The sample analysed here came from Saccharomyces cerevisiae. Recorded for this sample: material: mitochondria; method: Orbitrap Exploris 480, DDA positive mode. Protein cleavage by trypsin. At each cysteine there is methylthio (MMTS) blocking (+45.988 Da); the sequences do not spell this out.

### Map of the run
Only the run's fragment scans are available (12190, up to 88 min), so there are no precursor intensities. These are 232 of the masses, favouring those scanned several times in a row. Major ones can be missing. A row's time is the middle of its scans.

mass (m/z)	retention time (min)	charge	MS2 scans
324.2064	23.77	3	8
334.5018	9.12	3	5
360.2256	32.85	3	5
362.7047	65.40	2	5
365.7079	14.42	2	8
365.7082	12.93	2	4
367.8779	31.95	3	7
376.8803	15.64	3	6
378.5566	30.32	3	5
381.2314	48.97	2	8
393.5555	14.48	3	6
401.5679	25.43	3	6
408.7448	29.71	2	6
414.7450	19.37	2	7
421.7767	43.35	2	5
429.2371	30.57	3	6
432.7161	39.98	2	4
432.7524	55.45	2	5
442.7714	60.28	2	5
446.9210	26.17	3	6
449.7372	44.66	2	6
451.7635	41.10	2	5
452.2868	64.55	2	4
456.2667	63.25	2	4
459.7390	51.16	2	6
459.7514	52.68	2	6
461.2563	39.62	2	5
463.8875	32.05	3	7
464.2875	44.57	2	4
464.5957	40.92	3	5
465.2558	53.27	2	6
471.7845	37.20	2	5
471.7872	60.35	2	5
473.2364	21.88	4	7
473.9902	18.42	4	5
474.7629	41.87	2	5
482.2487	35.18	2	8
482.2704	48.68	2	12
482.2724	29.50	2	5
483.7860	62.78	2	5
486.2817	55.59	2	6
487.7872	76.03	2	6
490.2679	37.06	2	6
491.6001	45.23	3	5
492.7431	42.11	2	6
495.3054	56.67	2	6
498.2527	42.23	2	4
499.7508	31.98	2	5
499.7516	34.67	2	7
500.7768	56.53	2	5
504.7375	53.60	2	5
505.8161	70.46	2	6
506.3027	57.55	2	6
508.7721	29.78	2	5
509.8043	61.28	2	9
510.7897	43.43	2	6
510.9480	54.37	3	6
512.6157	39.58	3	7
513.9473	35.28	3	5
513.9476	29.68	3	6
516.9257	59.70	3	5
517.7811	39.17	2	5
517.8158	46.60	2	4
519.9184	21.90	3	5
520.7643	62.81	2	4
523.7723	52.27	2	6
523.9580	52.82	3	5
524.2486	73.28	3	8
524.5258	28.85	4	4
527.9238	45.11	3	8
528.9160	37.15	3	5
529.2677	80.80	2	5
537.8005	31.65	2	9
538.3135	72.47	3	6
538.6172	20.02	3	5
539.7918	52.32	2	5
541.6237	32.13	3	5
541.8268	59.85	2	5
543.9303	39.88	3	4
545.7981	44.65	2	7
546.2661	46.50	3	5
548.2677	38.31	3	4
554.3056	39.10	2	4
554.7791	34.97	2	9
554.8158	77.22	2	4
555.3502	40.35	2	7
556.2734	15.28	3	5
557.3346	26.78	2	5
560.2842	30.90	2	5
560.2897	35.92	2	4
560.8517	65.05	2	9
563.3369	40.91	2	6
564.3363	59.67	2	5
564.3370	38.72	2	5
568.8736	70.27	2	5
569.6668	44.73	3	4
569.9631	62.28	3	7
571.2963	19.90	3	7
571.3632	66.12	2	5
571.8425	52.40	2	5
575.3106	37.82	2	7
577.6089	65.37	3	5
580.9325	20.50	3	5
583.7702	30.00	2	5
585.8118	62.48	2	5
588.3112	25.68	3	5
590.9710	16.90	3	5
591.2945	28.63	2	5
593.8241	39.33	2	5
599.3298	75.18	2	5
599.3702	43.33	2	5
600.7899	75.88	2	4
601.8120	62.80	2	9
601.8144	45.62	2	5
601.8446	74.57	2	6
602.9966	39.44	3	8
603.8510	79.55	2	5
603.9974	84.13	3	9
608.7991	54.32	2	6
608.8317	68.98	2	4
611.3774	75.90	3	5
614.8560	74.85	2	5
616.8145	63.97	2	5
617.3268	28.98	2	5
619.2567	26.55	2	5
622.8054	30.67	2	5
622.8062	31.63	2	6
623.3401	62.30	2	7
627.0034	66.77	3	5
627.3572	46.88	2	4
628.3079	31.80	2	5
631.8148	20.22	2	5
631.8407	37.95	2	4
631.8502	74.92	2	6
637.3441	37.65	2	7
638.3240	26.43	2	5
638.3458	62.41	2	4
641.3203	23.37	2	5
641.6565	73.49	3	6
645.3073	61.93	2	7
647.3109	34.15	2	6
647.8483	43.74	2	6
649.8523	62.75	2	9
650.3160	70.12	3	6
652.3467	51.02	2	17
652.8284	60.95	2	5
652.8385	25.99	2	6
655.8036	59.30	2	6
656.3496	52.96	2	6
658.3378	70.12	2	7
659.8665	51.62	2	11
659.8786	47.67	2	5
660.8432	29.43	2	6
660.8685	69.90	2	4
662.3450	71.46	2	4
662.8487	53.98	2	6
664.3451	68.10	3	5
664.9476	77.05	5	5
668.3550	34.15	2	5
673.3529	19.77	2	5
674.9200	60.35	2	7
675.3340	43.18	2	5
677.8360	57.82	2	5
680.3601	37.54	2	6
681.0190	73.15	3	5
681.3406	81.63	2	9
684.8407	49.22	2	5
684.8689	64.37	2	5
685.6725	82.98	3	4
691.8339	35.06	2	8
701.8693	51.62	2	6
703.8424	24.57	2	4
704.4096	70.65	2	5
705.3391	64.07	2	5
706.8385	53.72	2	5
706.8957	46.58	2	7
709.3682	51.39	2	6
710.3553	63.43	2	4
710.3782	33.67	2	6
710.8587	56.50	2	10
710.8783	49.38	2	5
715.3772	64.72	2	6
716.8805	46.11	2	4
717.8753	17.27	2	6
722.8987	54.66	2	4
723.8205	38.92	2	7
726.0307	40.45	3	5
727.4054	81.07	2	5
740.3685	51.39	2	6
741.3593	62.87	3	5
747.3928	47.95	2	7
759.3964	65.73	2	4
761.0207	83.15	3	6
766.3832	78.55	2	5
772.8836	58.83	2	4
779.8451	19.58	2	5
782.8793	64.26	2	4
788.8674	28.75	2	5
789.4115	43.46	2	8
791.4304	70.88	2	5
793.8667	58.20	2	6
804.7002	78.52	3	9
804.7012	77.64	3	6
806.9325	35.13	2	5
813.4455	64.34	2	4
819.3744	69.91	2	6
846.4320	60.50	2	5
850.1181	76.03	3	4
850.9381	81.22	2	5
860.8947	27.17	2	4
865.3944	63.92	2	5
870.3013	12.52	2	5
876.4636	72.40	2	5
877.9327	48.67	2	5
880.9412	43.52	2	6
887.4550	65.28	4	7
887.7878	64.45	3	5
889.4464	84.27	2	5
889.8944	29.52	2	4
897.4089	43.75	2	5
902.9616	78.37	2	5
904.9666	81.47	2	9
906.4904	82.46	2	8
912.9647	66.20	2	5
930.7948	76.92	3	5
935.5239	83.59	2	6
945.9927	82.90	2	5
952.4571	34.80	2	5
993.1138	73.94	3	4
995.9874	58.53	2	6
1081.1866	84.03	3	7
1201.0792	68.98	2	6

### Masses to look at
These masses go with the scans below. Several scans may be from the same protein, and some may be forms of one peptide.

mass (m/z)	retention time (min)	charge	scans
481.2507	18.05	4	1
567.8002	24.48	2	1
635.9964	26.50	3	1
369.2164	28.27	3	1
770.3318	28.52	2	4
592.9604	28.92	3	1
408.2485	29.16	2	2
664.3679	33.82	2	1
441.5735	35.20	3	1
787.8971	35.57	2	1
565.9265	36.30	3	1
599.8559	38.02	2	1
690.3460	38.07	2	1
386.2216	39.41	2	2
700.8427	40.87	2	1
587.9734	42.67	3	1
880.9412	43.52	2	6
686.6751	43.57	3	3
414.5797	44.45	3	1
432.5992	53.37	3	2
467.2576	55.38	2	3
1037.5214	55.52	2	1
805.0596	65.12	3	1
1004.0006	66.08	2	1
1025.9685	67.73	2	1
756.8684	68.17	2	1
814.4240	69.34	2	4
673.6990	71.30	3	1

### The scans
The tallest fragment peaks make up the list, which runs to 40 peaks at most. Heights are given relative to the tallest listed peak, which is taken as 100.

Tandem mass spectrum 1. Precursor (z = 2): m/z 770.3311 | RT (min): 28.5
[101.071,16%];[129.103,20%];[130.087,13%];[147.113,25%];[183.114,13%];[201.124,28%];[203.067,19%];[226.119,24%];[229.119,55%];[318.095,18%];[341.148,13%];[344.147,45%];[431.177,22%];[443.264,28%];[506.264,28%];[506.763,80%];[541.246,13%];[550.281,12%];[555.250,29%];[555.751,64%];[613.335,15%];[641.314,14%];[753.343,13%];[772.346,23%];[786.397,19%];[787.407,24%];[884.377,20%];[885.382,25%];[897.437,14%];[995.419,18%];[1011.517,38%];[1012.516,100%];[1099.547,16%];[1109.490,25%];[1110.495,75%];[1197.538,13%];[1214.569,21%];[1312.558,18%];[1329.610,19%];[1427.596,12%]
Candidates, best first:
1. IDDSPQDEVNS[Phospho]IK: strong
Ion assignments:
imm(Q)	101.071
y1-H2O+	129.103
y1-NH3+	130.087
y1+	147.113
a2+	201.124
b2+	229.119
int DDS	318.095
int PQD	341.148
b3+	344.147
b4+	431.177
y4-H3PO4+	443.264
y9-H3PO4++	506.264
y4+	541.246
y9++	555.250
y7-H3PO4+	786.397
y7+	884.377
y8-NH3+	995.419
y9-H3PO4+	1011.517
y9+	1109.490

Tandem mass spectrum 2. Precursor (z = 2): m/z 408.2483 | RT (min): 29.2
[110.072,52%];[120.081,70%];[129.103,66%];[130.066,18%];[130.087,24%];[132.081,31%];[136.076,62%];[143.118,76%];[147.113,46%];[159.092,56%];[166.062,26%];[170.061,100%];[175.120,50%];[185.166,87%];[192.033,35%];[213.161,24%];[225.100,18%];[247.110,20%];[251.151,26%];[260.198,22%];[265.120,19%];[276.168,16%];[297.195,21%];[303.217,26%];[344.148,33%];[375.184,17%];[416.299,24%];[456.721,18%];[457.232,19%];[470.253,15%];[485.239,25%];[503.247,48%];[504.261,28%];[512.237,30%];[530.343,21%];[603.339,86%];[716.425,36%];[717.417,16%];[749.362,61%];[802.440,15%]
Candidates, best first:
1. VLVDEIK: very strong
Ion assignments:
y1-H2O+	129.103
y1-NH3+	130.087
y1+	147.113
a2+	185.166
b2+	213.161
y2+	260.198
int VDE	344.148
int LVDE	457.232
y5+	603.339
y6+	716.425

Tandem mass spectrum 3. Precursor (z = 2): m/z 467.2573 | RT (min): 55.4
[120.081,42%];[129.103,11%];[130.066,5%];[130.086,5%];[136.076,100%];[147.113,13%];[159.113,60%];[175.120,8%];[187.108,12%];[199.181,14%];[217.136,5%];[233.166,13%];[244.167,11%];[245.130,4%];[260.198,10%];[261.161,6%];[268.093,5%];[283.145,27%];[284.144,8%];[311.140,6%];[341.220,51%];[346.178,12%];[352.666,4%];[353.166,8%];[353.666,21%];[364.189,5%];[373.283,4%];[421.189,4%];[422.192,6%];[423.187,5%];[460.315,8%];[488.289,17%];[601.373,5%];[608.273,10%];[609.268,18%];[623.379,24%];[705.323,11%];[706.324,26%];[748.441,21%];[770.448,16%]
Candidates, best first:
1. YFYSLLK: very strong
Ion assignments:
imm(F)	120.081
y1-H2O+	129.103
y1-NH3+	130.086
imm(Y)	136.076
y1+	147.113
y2+	260.198
a2+	283.145
b2+	311.140
int YSL-H2O	346.178
int YSL	364.189
y3+	373.283
y4+	460.315
y5+	623.379
y6+	770.448

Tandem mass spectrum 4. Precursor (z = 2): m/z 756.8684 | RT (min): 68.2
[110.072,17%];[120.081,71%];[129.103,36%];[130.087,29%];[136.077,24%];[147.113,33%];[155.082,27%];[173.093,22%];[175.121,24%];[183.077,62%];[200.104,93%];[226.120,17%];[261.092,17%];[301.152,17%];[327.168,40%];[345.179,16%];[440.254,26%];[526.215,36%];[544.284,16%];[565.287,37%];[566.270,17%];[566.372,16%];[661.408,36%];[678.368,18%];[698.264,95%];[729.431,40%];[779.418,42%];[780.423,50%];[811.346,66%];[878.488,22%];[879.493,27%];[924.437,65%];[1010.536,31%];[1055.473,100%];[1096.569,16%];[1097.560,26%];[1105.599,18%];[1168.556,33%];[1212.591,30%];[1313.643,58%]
Candidates, best first:
1. ATATIMLLGDTCTR: very strong
Ion assignments:
b2-H2O+	155.082
b2+	173.093
y1+	175.121
b3-H2O+	226.120
b4-H2O+	327.168
b4+	345.179
b5-H2O+	440.254
y4+	526.215
y6+	698.264
y7+	811.346
y8+	924.437
y9+	1055.473
y10+	1168.556

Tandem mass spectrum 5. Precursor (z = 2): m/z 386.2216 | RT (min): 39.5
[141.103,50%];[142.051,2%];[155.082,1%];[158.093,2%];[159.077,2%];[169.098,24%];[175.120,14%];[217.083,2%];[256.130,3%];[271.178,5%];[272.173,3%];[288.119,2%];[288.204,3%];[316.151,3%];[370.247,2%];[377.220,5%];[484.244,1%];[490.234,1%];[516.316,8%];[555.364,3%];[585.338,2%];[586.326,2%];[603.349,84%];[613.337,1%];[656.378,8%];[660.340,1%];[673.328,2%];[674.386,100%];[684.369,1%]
Candidates, best first:
1. AVTDLPR: strong
Ion assignments:
y1-NH3+	158.093
y1+	175.120
y2+	272.173
prec-H2O++	377.220

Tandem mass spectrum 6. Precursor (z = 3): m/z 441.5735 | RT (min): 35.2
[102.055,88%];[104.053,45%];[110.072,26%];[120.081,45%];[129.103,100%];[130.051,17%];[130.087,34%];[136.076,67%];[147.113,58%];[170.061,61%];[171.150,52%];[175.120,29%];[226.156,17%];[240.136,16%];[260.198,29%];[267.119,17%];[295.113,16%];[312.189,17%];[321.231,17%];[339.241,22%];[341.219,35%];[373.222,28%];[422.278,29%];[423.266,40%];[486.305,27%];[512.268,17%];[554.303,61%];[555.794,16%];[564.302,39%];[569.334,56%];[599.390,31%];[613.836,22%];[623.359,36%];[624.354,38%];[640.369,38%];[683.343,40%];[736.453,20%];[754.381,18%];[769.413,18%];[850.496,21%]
Candidates, best first:
1. KPLTEAEMYLK: very strong
Ion assignments:
imm(E)	102.055
imm(M)	104.053
y1-H2O+	129.103
y1-NH3+	130.087
imm(Y)	136.076
y1+	147.113
b2+	226.156
y2+	260.198
int MY-CO	267.119
int MY	295.113
b3-H2O+	321.231
b3+	339.241
b4-H2O+	422.278
y3+	423.266
y4+	554.303
b5+	569.334
b6+	640.369
y5+	683.343
y6+	754.381
b7+	769.413

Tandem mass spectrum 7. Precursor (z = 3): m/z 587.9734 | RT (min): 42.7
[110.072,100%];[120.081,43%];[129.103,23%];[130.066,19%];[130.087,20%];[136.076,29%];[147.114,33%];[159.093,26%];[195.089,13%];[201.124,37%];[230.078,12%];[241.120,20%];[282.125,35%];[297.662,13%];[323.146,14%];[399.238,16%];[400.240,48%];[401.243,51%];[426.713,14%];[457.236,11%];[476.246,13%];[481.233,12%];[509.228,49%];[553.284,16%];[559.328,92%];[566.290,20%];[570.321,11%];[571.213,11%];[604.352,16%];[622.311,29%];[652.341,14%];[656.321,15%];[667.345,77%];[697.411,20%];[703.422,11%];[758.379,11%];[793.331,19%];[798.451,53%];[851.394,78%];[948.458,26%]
Candidates, best first:
1. HGQWLNDLTNSHLVK: very strong
Ion assignments:
imm(H)	110.072
y1-H2O+	129.103
y1-NH3+	130.087
y1+	147.114
imm(W)	159.093
b2+	195.089
b3+	323.146
a4+	481.233
b4+	509.228
b5+	622.311
y6+	697.411
y7+	798.451
b7+	851.394

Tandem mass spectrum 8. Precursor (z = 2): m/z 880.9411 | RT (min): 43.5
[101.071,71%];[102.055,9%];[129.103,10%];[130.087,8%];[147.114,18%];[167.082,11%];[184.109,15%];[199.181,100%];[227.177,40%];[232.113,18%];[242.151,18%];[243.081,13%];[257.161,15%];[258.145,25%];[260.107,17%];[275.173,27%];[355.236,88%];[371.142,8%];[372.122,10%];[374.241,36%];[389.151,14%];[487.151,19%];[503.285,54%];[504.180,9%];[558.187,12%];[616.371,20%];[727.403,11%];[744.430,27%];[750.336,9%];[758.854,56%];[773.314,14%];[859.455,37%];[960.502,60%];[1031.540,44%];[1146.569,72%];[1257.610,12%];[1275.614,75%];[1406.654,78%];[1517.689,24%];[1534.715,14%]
Candidates, best first:
1. LIQMEDATDQIEVQK: very strong
Ion assignments:
imm(Q)	101.071
imm(E)	102.055
y1-H2O+	129.103
y1-NH3+	130.087
y1+	147.114
a2+	199.181
b2+	227.177
int QM-CO	232.113
int IQ	242.151
y2-H2O+	257.161
y2-NH3+	258.145
int QM	260.107
y2+	275.173
b3+	355.236
int QME-H2O	371.142
y3+	374.241
int QME	389.151
y4+	503.285
int QMED	504.180
y5+	616.371
y6-NH3+	727.403
y6+	744.430
y13-H2O++	758.854
y7+	859.455
y8+	960.502
y9+	1031.540
y10+	1146.569
y11-H2O+	1257.610
y11+	1275.614
y12+	1406.654
y13-NH3+	1517.689
y13+	1534.715

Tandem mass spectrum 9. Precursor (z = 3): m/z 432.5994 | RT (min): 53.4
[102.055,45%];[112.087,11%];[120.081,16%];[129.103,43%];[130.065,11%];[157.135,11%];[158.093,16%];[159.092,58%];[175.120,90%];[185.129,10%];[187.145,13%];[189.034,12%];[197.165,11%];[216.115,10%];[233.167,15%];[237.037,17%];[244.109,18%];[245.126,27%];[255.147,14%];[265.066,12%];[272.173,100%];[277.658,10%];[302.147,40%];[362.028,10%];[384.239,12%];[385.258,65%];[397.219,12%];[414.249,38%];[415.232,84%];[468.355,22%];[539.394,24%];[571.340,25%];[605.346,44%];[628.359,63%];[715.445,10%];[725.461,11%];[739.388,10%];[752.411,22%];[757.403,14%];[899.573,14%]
Candidates, best first:
1. KILIAEGWIPR: very strong
Ion assignments:
imm(E)	102.055
imm(R-NH3)	112.087
int IA-CO	157.135
y1-NH3+	158.093
imm(W)	159.092
y1+	175.120
int IA	185.129
int GW-CO	216.115
int GW	244.109
y2-NH3+	255.147
y2+	272.173
y4-NH3++	277.658
y3+	385.258
b4+	468.355
b5+	539.394
y4+	571.340
y5+	628.359
b7+	725.461
y6-H2O+	739.388
y6+	757.403

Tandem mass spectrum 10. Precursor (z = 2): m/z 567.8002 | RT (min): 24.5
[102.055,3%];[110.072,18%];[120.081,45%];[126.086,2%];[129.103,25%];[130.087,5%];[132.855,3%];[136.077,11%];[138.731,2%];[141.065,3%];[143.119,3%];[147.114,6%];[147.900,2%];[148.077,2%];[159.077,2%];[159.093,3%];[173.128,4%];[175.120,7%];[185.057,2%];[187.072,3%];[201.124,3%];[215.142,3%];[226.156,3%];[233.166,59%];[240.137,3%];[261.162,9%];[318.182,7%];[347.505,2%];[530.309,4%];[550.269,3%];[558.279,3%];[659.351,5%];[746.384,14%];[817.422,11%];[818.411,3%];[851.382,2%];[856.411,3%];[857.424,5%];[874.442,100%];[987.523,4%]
Candidates, best first:
1. FIGASEQNIR: very strong
Ion assignments:
imm(E)	102.055
imm(F)	120.081
int AS-H2O	141.065
int AS	159.077
y1+	175.120
a2+	233.166
b2+	261.162
b3+	318.182
y4+	530.309
y5+	659.351
y6+	746.384
y7+	817.422
y8-NH3+	857.424
y8+	874.442
y9+	987.523

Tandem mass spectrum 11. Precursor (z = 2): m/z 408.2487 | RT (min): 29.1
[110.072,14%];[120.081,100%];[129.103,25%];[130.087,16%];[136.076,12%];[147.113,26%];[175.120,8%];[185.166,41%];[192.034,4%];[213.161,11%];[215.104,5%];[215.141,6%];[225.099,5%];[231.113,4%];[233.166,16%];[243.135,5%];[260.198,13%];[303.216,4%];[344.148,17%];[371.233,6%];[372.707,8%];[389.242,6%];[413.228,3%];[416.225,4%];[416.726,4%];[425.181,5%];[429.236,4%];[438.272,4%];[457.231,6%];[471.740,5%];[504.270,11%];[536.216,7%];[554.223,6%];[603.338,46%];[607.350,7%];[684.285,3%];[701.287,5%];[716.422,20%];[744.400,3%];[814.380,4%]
The same precursor as scan 2 and at about the same time. The peaks in common include that scan's b2+, y1+, y2+, y5+ and y6+.
Candidates, best first:
1. VLVDEIK: very strong
Ion assignments:
y1-H2O+	129.103
y1-NH3+	130.087
y1+	147.113
a2+	185.166
b2+	213.161
y2+	260.198
int VDE	344.148
y3-H2O+	371.233
y3+	389.242
int LVDE	457.231
y4+	504.270
y5+	603.338
y6+	716.422

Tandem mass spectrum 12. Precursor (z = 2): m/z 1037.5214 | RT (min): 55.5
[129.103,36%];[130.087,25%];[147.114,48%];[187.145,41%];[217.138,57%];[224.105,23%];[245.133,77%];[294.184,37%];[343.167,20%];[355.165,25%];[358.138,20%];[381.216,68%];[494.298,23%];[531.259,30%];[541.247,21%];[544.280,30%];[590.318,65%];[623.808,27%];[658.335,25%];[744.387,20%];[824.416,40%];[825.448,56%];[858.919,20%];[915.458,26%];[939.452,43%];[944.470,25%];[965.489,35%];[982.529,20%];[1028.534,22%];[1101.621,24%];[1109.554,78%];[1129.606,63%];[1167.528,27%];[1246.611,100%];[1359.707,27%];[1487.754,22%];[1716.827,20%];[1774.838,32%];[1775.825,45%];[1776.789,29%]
Candidates, best first:
1. MLINDGAIHAVDSNELSFK: very strong
Ion assignments:
y1-H2O+	129.103
y1-NH3+	130.087
y1+	147.114
a2+	217.138
b2+	245.133
y2+	294.184
int NDGA	358.138
y3+	381.216
y4+	494.298
y11++	623.808
y14++	744.387
y7+	824.416
y16++	858.919
y17++	915.458
y8+	939.452
b9+	965.489
y10+	1109.554
y11+	1246.611
y12+	1359.707
y14+	1487.754
y16+	1716.827

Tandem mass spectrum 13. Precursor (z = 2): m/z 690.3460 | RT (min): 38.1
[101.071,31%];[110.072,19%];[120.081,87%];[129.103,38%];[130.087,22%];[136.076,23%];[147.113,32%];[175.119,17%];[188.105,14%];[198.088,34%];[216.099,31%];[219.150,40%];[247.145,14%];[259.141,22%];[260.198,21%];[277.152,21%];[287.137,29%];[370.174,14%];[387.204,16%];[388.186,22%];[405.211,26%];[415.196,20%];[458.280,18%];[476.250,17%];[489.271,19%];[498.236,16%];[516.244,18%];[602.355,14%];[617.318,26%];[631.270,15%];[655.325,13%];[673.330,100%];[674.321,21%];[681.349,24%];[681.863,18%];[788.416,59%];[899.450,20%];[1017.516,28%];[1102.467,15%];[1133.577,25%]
Candidates, best first:
1. QSFTQGELNDLK: very strong
Ion assignments:
a1+	101.071
imm(F)	120.081
y1-H2O+	129.103
y1-NH3+	130.087
y1+	147.113
a2+	188.105
b2-H2O+	198.088
b2+	216.099
y2+	260.198
int TQG	287.137
y4+	489.271
y5+	602.355
y11-H2O++	617.318
prec-H2O++	681.349
y7+	788.416
y8-NH3+	899.450
y9+	1017.516

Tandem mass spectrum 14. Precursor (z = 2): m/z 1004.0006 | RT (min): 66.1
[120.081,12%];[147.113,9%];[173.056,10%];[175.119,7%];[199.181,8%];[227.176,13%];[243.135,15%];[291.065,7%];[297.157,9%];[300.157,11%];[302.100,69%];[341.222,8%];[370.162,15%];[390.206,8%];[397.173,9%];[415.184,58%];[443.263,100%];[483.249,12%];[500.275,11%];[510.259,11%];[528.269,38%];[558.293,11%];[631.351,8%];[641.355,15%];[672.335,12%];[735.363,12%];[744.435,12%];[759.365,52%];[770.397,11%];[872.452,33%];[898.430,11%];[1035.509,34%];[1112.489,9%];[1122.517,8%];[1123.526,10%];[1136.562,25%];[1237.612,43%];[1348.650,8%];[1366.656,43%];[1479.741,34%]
Candidates, best first:
1. DGELLLETTYLSNDPAQK: very strong
Ion assignments:
y1+	147.113
b2+	173.056
int LL-CO	199.181
int LL	227.176
int EL	243.135
int PAQ	297.157
int GEL	300.157
b3+	302.100
b4-H2O+	397.173
b4+	415.184
y4+	443.263
a5+	500.275
b5-H2O+	510.259
b5+	528.269
y5+	558.293
b6+	641.355
y6+	672.335
y7+	759.365
b7+	770.397
y8+	872.452
y9+	1035.509
y10+	1136.562
y11+	1237.612
y12-H2O+	1348.650
y12+	1366.656
y13+	1479.741

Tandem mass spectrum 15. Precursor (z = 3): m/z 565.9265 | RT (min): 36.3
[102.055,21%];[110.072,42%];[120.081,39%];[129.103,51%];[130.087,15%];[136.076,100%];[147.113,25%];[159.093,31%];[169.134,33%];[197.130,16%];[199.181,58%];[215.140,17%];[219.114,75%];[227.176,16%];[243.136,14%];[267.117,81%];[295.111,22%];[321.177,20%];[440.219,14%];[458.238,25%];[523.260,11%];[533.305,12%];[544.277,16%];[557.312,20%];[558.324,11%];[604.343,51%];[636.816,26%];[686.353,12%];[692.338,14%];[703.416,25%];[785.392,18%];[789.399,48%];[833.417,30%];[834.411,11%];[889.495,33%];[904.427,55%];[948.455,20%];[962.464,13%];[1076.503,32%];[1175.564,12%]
Candidates, best first:
1. YMEPVNEFEVHSSK: very strong
Ion assignments:
imm(E)	102.055
imm(H)	110.072
imm(F)	120.081
y1-H2O+	129.103
y1-NH3+	130.087
imm(Y)	136.076
y1+	147.113
int PV-CO	169.134
int PV	197.130
a2+	267.117
b2+	295.111
y3+	321.177
int EPVN	440.219
y4+	458.238
y5+	557.312
y11++	636.816
y6+	686.353
y12-H2O++	692.338
y7+	833.417
y8+	962.464
y9+	1076.503
y10+	1175.564

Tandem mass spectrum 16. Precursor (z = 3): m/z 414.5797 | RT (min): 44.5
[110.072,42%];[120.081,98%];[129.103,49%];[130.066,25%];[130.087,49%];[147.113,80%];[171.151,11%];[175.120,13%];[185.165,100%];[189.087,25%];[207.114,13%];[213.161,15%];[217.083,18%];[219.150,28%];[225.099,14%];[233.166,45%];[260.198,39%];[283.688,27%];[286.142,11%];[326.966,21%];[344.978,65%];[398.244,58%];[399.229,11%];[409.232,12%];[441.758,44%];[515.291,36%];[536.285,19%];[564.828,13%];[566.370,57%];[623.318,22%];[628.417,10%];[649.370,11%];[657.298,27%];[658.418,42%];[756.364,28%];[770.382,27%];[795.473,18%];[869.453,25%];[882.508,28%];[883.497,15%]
Candidates, best first:
1. IVFSHGDLIIK: very strong
Ion assignments:
imm(H)	110.072
imm(F)	120.081
y1-H2O+	129.103
y1-NH3+	130.087
y1+	147.113
a2+	185.165
b2+	213.161
int SH	225.099
y2+	260.198
int GDL	286.142
y7++	398.244
int GDLI	399.229
y8++	441.758
y9++	515.291
y10++	564.828
y6+	658.418
b7+	756.364
y7+	795.473
b8+	869.453
y8+	882.508

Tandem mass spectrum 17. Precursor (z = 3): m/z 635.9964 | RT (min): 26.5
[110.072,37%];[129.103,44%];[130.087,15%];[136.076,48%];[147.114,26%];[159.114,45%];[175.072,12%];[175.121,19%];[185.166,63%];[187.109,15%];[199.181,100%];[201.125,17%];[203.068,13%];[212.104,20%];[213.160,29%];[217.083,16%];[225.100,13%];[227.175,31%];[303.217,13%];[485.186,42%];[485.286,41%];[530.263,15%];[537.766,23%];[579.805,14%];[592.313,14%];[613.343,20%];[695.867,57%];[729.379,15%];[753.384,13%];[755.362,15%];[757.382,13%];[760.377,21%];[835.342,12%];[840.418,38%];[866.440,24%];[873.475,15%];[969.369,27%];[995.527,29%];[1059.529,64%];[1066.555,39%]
Candidates, best first:
1. IISSDPNITVHHMSNLK: strong
Ion assignments:
imm(H)	110.072
y1-H2O+	129.103
y1-NH3+	130.087
y1+	147.114
a2+	199.181
b2+	227.175
y5+	592.313
y12++	695.867
y6+	729.379
y13++	753.384
y15++	840.418
y7+	866.440
y9+	1066.555
Likely also present: IVGELM[Oxidation]QPGGVR, 2+, precursor 636.34. Ions: y1+ 175.121, b2+ 213.160, y5+ 485.286, y6+ 613.343, y7+ 760.377, y10+ 1059.529

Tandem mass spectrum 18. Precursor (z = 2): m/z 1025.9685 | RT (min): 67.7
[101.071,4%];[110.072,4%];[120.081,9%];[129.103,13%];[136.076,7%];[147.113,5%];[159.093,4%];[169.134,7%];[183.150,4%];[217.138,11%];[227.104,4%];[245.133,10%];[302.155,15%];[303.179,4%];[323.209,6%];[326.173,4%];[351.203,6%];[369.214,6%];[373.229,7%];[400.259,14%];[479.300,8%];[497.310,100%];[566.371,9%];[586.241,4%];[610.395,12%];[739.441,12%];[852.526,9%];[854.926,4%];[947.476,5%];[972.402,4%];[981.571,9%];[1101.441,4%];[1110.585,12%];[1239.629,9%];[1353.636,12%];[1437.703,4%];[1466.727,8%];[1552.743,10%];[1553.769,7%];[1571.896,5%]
Candidates, best first:
1. LMGVDS[Phospho]EEEEIELPPGVK: strong
Ion assignments:
y1-H2O+	129.103
y1+	147.113
a2+	217.138
b2+	245.133
b3+	302.155
int PPGV	351.203
y4+	400.259
y5+	497.310
y6+	610.395
y7+	739.441
y8+	852.526
y16-H3PO4++	854.926
b9-H3PO4+	972.402
y9+	981.571
b10-H3PO4+	1101.441
y13-H3PO4+	1437.703
y14-H3PO4+	1552.743

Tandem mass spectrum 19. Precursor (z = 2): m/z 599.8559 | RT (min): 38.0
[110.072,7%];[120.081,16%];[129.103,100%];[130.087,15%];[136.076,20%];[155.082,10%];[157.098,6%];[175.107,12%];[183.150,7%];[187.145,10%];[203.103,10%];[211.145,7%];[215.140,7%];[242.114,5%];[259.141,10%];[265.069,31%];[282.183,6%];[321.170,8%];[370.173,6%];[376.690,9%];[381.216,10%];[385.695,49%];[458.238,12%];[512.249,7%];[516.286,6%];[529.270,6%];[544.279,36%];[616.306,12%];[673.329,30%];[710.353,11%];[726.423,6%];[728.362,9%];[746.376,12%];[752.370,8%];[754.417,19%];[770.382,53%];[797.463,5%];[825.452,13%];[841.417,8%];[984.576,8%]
Candidates, best first:
1. ITDGSLVVVAPK: weak
Ion assignments:
y1-H2O+	129.103
y1-NH3+	130.087
a2+	187.145
b2+	215.140
y10+	984.576

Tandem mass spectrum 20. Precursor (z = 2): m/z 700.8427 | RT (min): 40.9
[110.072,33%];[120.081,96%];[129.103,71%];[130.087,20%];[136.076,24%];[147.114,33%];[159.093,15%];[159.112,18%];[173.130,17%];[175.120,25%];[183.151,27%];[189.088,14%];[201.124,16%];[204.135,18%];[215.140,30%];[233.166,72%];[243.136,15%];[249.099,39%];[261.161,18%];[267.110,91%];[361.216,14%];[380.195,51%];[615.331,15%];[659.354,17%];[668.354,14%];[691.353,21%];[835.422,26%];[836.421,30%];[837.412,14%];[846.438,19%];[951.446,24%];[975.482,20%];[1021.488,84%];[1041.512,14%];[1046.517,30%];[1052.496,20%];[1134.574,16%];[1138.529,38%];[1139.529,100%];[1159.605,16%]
Candidates, best first:
1. EHLPSFDVDVDK: strong
Ion assignments:
imm(H)	110.072
imm(F)	120.081
y1-H2O+	129.103
y1-NH3+	130.087
y1+	147.114
b2-H2O+	249.099
b2+	267.110
b3+	380.195
y9+	1021.488
y10+	1134.574
Likely also present: EILAENEIEVSR, 2+, precursor 701.36. Ions: y1+ 175.120, b2+ 243.136, y7+ 846.438, y8+ 975.482, b9+ 1041.512, y9+ 1046.517, y10+ 1159.605

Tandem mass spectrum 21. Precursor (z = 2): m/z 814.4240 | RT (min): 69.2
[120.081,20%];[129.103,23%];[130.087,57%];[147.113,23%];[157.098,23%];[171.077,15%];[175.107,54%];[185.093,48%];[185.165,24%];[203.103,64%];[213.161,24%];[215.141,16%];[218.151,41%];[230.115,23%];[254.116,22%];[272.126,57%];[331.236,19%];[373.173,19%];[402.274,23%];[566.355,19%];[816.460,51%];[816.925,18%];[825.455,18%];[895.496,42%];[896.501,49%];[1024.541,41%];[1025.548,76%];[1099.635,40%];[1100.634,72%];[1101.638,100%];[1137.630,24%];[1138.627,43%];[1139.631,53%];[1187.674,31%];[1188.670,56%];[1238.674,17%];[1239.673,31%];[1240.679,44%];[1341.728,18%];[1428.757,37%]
Candidates, best first:
1. TTSTTLESELYAIAK: strong
Ion assignments:
y1-H2O+	129.103
y1-NH3+	130.087
y1+	147.113
a2+	175.107
b2-H2O+	185.093
b2+	203.103
y2+	218.151
b3-H2O+	272.126
y3+	331.236
b4-H2O+	373.173
y4+	402.274

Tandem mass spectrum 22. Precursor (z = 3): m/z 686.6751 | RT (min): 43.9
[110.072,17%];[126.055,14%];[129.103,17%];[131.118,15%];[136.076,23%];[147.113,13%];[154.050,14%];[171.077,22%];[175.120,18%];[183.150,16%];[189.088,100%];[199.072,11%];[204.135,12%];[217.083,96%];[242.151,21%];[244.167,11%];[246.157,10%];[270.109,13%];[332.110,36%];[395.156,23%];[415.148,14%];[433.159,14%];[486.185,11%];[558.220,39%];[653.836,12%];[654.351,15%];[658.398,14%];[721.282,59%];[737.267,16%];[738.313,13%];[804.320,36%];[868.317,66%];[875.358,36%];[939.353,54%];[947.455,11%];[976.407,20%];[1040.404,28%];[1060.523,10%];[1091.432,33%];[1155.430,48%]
Candidates, best first:
1. LQAVIQDTENGHDEFTLK: weak
Ion assignments:
imm(H)	110.072
y1-H2O+	129.103
y1+	147.113
b2+	242.151
b17-H2O++	947.455
y9+	1060.523

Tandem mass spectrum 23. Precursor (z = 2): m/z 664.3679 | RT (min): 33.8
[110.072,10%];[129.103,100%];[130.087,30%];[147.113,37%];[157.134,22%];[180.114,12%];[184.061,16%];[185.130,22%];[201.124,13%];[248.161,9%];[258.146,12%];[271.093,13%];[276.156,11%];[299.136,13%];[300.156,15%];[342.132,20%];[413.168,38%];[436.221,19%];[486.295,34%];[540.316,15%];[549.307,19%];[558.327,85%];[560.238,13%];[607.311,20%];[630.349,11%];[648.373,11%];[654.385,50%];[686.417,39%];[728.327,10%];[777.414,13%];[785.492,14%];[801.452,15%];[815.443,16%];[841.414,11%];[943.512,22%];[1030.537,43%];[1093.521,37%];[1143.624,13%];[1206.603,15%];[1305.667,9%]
Candidates, best first:
1. AIISQENVQGLR: moderate
Ion assignments:
a2+	157.134
b2+	185.130
y7+	815.443
y8+	943.512
y9+	1030.537
y10+	1143.624

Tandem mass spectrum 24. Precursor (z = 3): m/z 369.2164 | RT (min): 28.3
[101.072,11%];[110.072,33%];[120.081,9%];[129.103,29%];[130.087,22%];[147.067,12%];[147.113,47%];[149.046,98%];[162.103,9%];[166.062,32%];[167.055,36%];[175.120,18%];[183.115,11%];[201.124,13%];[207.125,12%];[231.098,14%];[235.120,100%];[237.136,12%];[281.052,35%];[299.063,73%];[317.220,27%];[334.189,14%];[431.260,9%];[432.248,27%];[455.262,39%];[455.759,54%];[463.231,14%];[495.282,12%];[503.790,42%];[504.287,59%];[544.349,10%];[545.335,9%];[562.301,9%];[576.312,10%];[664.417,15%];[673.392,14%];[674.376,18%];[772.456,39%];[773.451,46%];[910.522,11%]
Candidates, best first:
1. VPHVEINGIK: very strong
Ion assignments:
imm(H)	110.072
y1-H2O+	129.103
y1-NH3+	130.087
y1+	147.113
y3+	317.220
b3+	334.189
y4+	431.260
y8++	455.262
int PHVE	463.231
y9-NH3++	495.282
y9++	503.790
y5+	544.349
b5+	562.301
y6+	673.392
y7+	772.456

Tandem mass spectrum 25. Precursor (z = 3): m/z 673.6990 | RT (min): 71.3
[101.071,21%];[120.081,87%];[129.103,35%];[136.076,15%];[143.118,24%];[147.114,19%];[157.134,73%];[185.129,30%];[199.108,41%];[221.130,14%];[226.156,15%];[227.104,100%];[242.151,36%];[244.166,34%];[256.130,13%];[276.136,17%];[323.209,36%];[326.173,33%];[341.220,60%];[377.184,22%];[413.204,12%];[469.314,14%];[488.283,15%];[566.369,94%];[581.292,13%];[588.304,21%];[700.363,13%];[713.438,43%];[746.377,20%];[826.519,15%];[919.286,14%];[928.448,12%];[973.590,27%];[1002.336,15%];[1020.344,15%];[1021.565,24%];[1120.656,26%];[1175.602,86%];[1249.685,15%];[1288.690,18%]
Candidates, best first:
1. ALGITFQLPEMDKVDITK: strong
Ion assignments:
imm(Q)	101.071
imm(F)	120.081
y1-H2O+	129.103
y1+	147.114
a2+	157.134
b2+	185.129
b3+	242.151
int TFQ	377.184
y10++	588.304
y12-NH3++	700.363
y10+	1175.602
y11+	1288.690

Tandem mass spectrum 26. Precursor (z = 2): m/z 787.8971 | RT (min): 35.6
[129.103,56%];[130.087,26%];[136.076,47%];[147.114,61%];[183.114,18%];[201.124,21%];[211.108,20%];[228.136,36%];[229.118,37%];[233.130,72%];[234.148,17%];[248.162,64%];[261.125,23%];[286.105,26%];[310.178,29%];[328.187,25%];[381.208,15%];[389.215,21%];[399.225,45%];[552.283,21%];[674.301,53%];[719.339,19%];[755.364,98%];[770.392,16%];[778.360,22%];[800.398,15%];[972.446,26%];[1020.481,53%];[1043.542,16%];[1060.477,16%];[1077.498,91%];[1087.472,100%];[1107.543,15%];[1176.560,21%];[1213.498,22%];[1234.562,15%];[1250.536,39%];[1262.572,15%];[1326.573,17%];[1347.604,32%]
Candidates, best first:
1. VTPTEEKEQEAVSK: strong
Ion assignments:
y1-H2O+	129.103
y1-NH3+	130.087
y1+	147.114
b2-H2O+	183.114
b2+	201.124
y2+	234.148
b4+	399.225

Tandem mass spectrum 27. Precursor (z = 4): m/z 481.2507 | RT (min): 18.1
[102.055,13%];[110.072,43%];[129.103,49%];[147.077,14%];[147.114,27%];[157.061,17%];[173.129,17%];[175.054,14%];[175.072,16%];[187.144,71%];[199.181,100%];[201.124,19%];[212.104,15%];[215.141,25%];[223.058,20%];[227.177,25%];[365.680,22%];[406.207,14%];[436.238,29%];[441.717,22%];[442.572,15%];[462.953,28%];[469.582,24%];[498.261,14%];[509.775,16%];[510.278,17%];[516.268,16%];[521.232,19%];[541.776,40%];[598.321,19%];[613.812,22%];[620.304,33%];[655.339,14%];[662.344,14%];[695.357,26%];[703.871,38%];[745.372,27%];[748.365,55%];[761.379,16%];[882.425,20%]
Against scan 17, this peptide measures about 16.01 Da heavier. Recurring here: that scan's b2+ and y1+. Moved by the same mass, divided by the ion's charge: scan 17's y6+ to 745.372, y12++ to 703.871, y13++ to 761.379.
Candidates, best first:
1. IISSDPNITVHHM[Oxidation]SNLK: very strong
Ion assignments:
imm(H)	110.072
y1-H2O+	129.103
int SS-CO	147.077
y1+	147.114
int SS-H2O	157.061
int IS-CO	173.129
int SS	175.072
int IT-CO	187.144
a2+	199.181
int IS	201.124
int PN	212.104
int IT	215.141
b2+	227.177
y7++	441.717
y12+++	469.582
b5-H2O+	498.261
y9-CH4SO++	509.775
y9-CH4SO++ isotope	510.278
b5+	516.268
int VHHM[Oxidation]	521.232
y9++	541.776
y10++	598.321
y11++	655.339
y12-NH3++	695.357
y12++	703.871
y6+	745.372
y13++	761.379
y7+	882.425

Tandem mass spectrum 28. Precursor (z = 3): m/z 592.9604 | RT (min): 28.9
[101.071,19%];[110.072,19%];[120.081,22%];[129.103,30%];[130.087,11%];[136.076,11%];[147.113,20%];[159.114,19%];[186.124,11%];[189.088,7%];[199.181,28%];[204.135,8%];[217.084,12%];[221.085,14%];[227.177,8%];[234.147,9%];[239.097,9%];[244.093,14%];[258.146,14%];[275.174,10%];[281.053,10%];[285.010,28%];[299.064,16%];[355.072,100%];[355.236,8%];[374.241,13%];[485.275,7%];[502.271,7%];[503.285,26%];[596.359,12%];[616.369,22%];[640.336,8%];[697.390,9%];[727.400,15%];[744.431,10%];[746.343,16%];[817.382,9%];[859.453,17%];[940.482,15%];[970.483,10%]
Compared with scan 8, the neutral mass is about 15.99 Da heavier. The peaks in common include scan 8's b3+, y1+, y2+, y3+, y4+, y5+, y6+ and y7+.
Candidates, best first:
1. LIQM[Oxidation]EDATDQIEVQK: very strong
Ion assignments:
imm(Q)	101.071
y1-H2O+	129.103
y1-NH3+	130.087
y1+	147.113
a2+	199.181
b2+	227.177
y2-NH3+	258.146
y2+	275.174
b3+	355.236
y3+	374.241
y4-H2O+	485.275
b4+	502.271
y4+	503.285
y5+	616.369
y6-NH3+	727.400
y6+	744.431
b6+	746.343
b7+	817.382
y7+	859.453

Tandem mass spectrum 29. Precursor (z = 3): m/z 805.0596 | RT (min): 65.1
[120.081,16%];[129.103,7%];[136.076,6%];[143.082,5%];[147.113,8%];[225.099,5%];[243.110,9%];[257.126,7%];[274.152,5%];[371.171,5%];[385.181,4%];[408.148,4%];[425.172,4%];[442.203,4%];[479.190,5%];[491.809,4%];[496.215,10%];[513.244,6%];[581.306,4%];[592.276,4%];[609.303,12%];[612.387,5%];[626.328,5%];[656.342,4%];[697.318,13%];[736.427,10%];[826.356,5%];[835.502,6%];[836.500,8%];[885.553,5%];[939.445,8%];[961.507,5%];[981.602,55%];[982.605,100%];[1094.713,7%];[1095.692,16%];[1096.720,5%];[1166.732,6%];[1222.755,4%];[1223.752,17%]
Candidates, best first:
1. MPLKPNSVISEDYLEPMMYR: weak
Ion assignments:
imm(Y)	136.076
b12++	656.342
y5+	697.318
y6+	826.356
y7+	939.445

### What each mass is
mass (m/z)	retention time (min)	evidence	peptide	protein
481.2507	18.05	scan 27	IISSDPNITVHHM[Oxidation]SNLK	ALG1
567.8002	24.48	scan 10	FIGASEQNIR	PEX1
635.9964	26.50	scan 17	IISSDPNITVHHMSNLK	ALG1
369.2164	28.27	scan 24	VPHVEINGIK	MSF1
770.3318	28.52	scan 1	IDDSPQDEVNS[Phospho]IK	VBA4
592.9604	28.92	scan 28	LIQM[Oxidation]EDATDQIEVQK	VPH1
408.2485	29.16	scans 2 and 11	VLVDEIK	MEF1 (or a close relative)
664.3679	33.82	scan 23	AIISQENVQGLR (uncertain)	YML131W, if the peptide is right
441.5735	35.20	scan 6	KPLTEAEMYLK	MSC3
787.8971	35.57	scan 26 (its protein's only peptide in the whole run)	VTPTEEKEQEAVSK	ARP4 (rests on one peptide)
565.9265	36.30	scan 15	YMEPVNEFEVHSSK	OSH3
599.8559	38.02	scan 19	ITDGSLVVVAPK (uncertain)	PEX1, if the peptide is right
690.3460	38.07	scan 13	QSFTQGELNDLK	POM152
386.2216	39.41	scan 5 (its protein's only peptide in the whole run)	AVTDLPR	ADR1 (rests on one peptide)
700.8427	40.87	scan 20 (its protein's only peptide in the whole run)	EHLPSFDVDVDK	FRE8 (rests on one peptide)
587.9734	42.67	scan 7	HGQWLNDLTNSHLVK	VTC2
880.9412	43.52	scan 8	LIQMEDATDQIEVQK	VPH1
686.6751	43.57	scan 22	LQAVIQDTENGHDEFTLK (uncertain)	MEF1, if the peptide is right
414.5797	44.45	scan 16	IVFSHGDLIIK	VPH1
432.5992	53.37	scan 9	KILIAEGWIPR	VPH1
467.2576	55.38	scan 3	YFYSLLK	VPH1
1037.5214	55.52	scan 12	MLINDGAIHAVDSNELSFK	MEF1
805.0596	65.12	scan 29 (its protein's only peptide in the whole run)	MPLKPNSVISEDYLEPMMYR (uncertain)	GPI17, if the peptide is right (rests on one peptide)
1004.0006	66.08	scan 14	DGELLLETTYLSNDPAQK	YML131W
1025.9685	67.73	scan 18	LMGVDS[Phospho]EEEEIELPPGVK	VTC2
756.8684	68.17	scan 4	ATATIMLLGDTCTR	LIP5
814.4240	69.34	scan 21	TTSTTLESELYAIAK	VPH1
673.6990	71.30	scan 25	ALGITFQLPEMDKVDITK	YME1

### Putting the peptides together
- Scans 2, 11 and 12: 2 peptides of Elongation factor G, mitochondrial (MEF1, P25039). These scans cover residues 50-56 and 628-646 of its 761 residues. 1 of the peptides could also come from a close relative. Scan 22 may belong here too.
- Scans 3, 8, 9, 16, 21 and 28: 5 peptides of V-type proton ATPase subunit a, vacuolar isoform (VPH1, P32563). These scans cover residues 71-77, 121-135, 237-247, 290-304 and 333-343 of its 840 residues.
- Scans 7 and 18: 2 peptides of Vacuolar transporter chaperone complex subunit 2 (VTC2, P43585). These scans cover residues 501-515 and 652-669 of its 828 residues.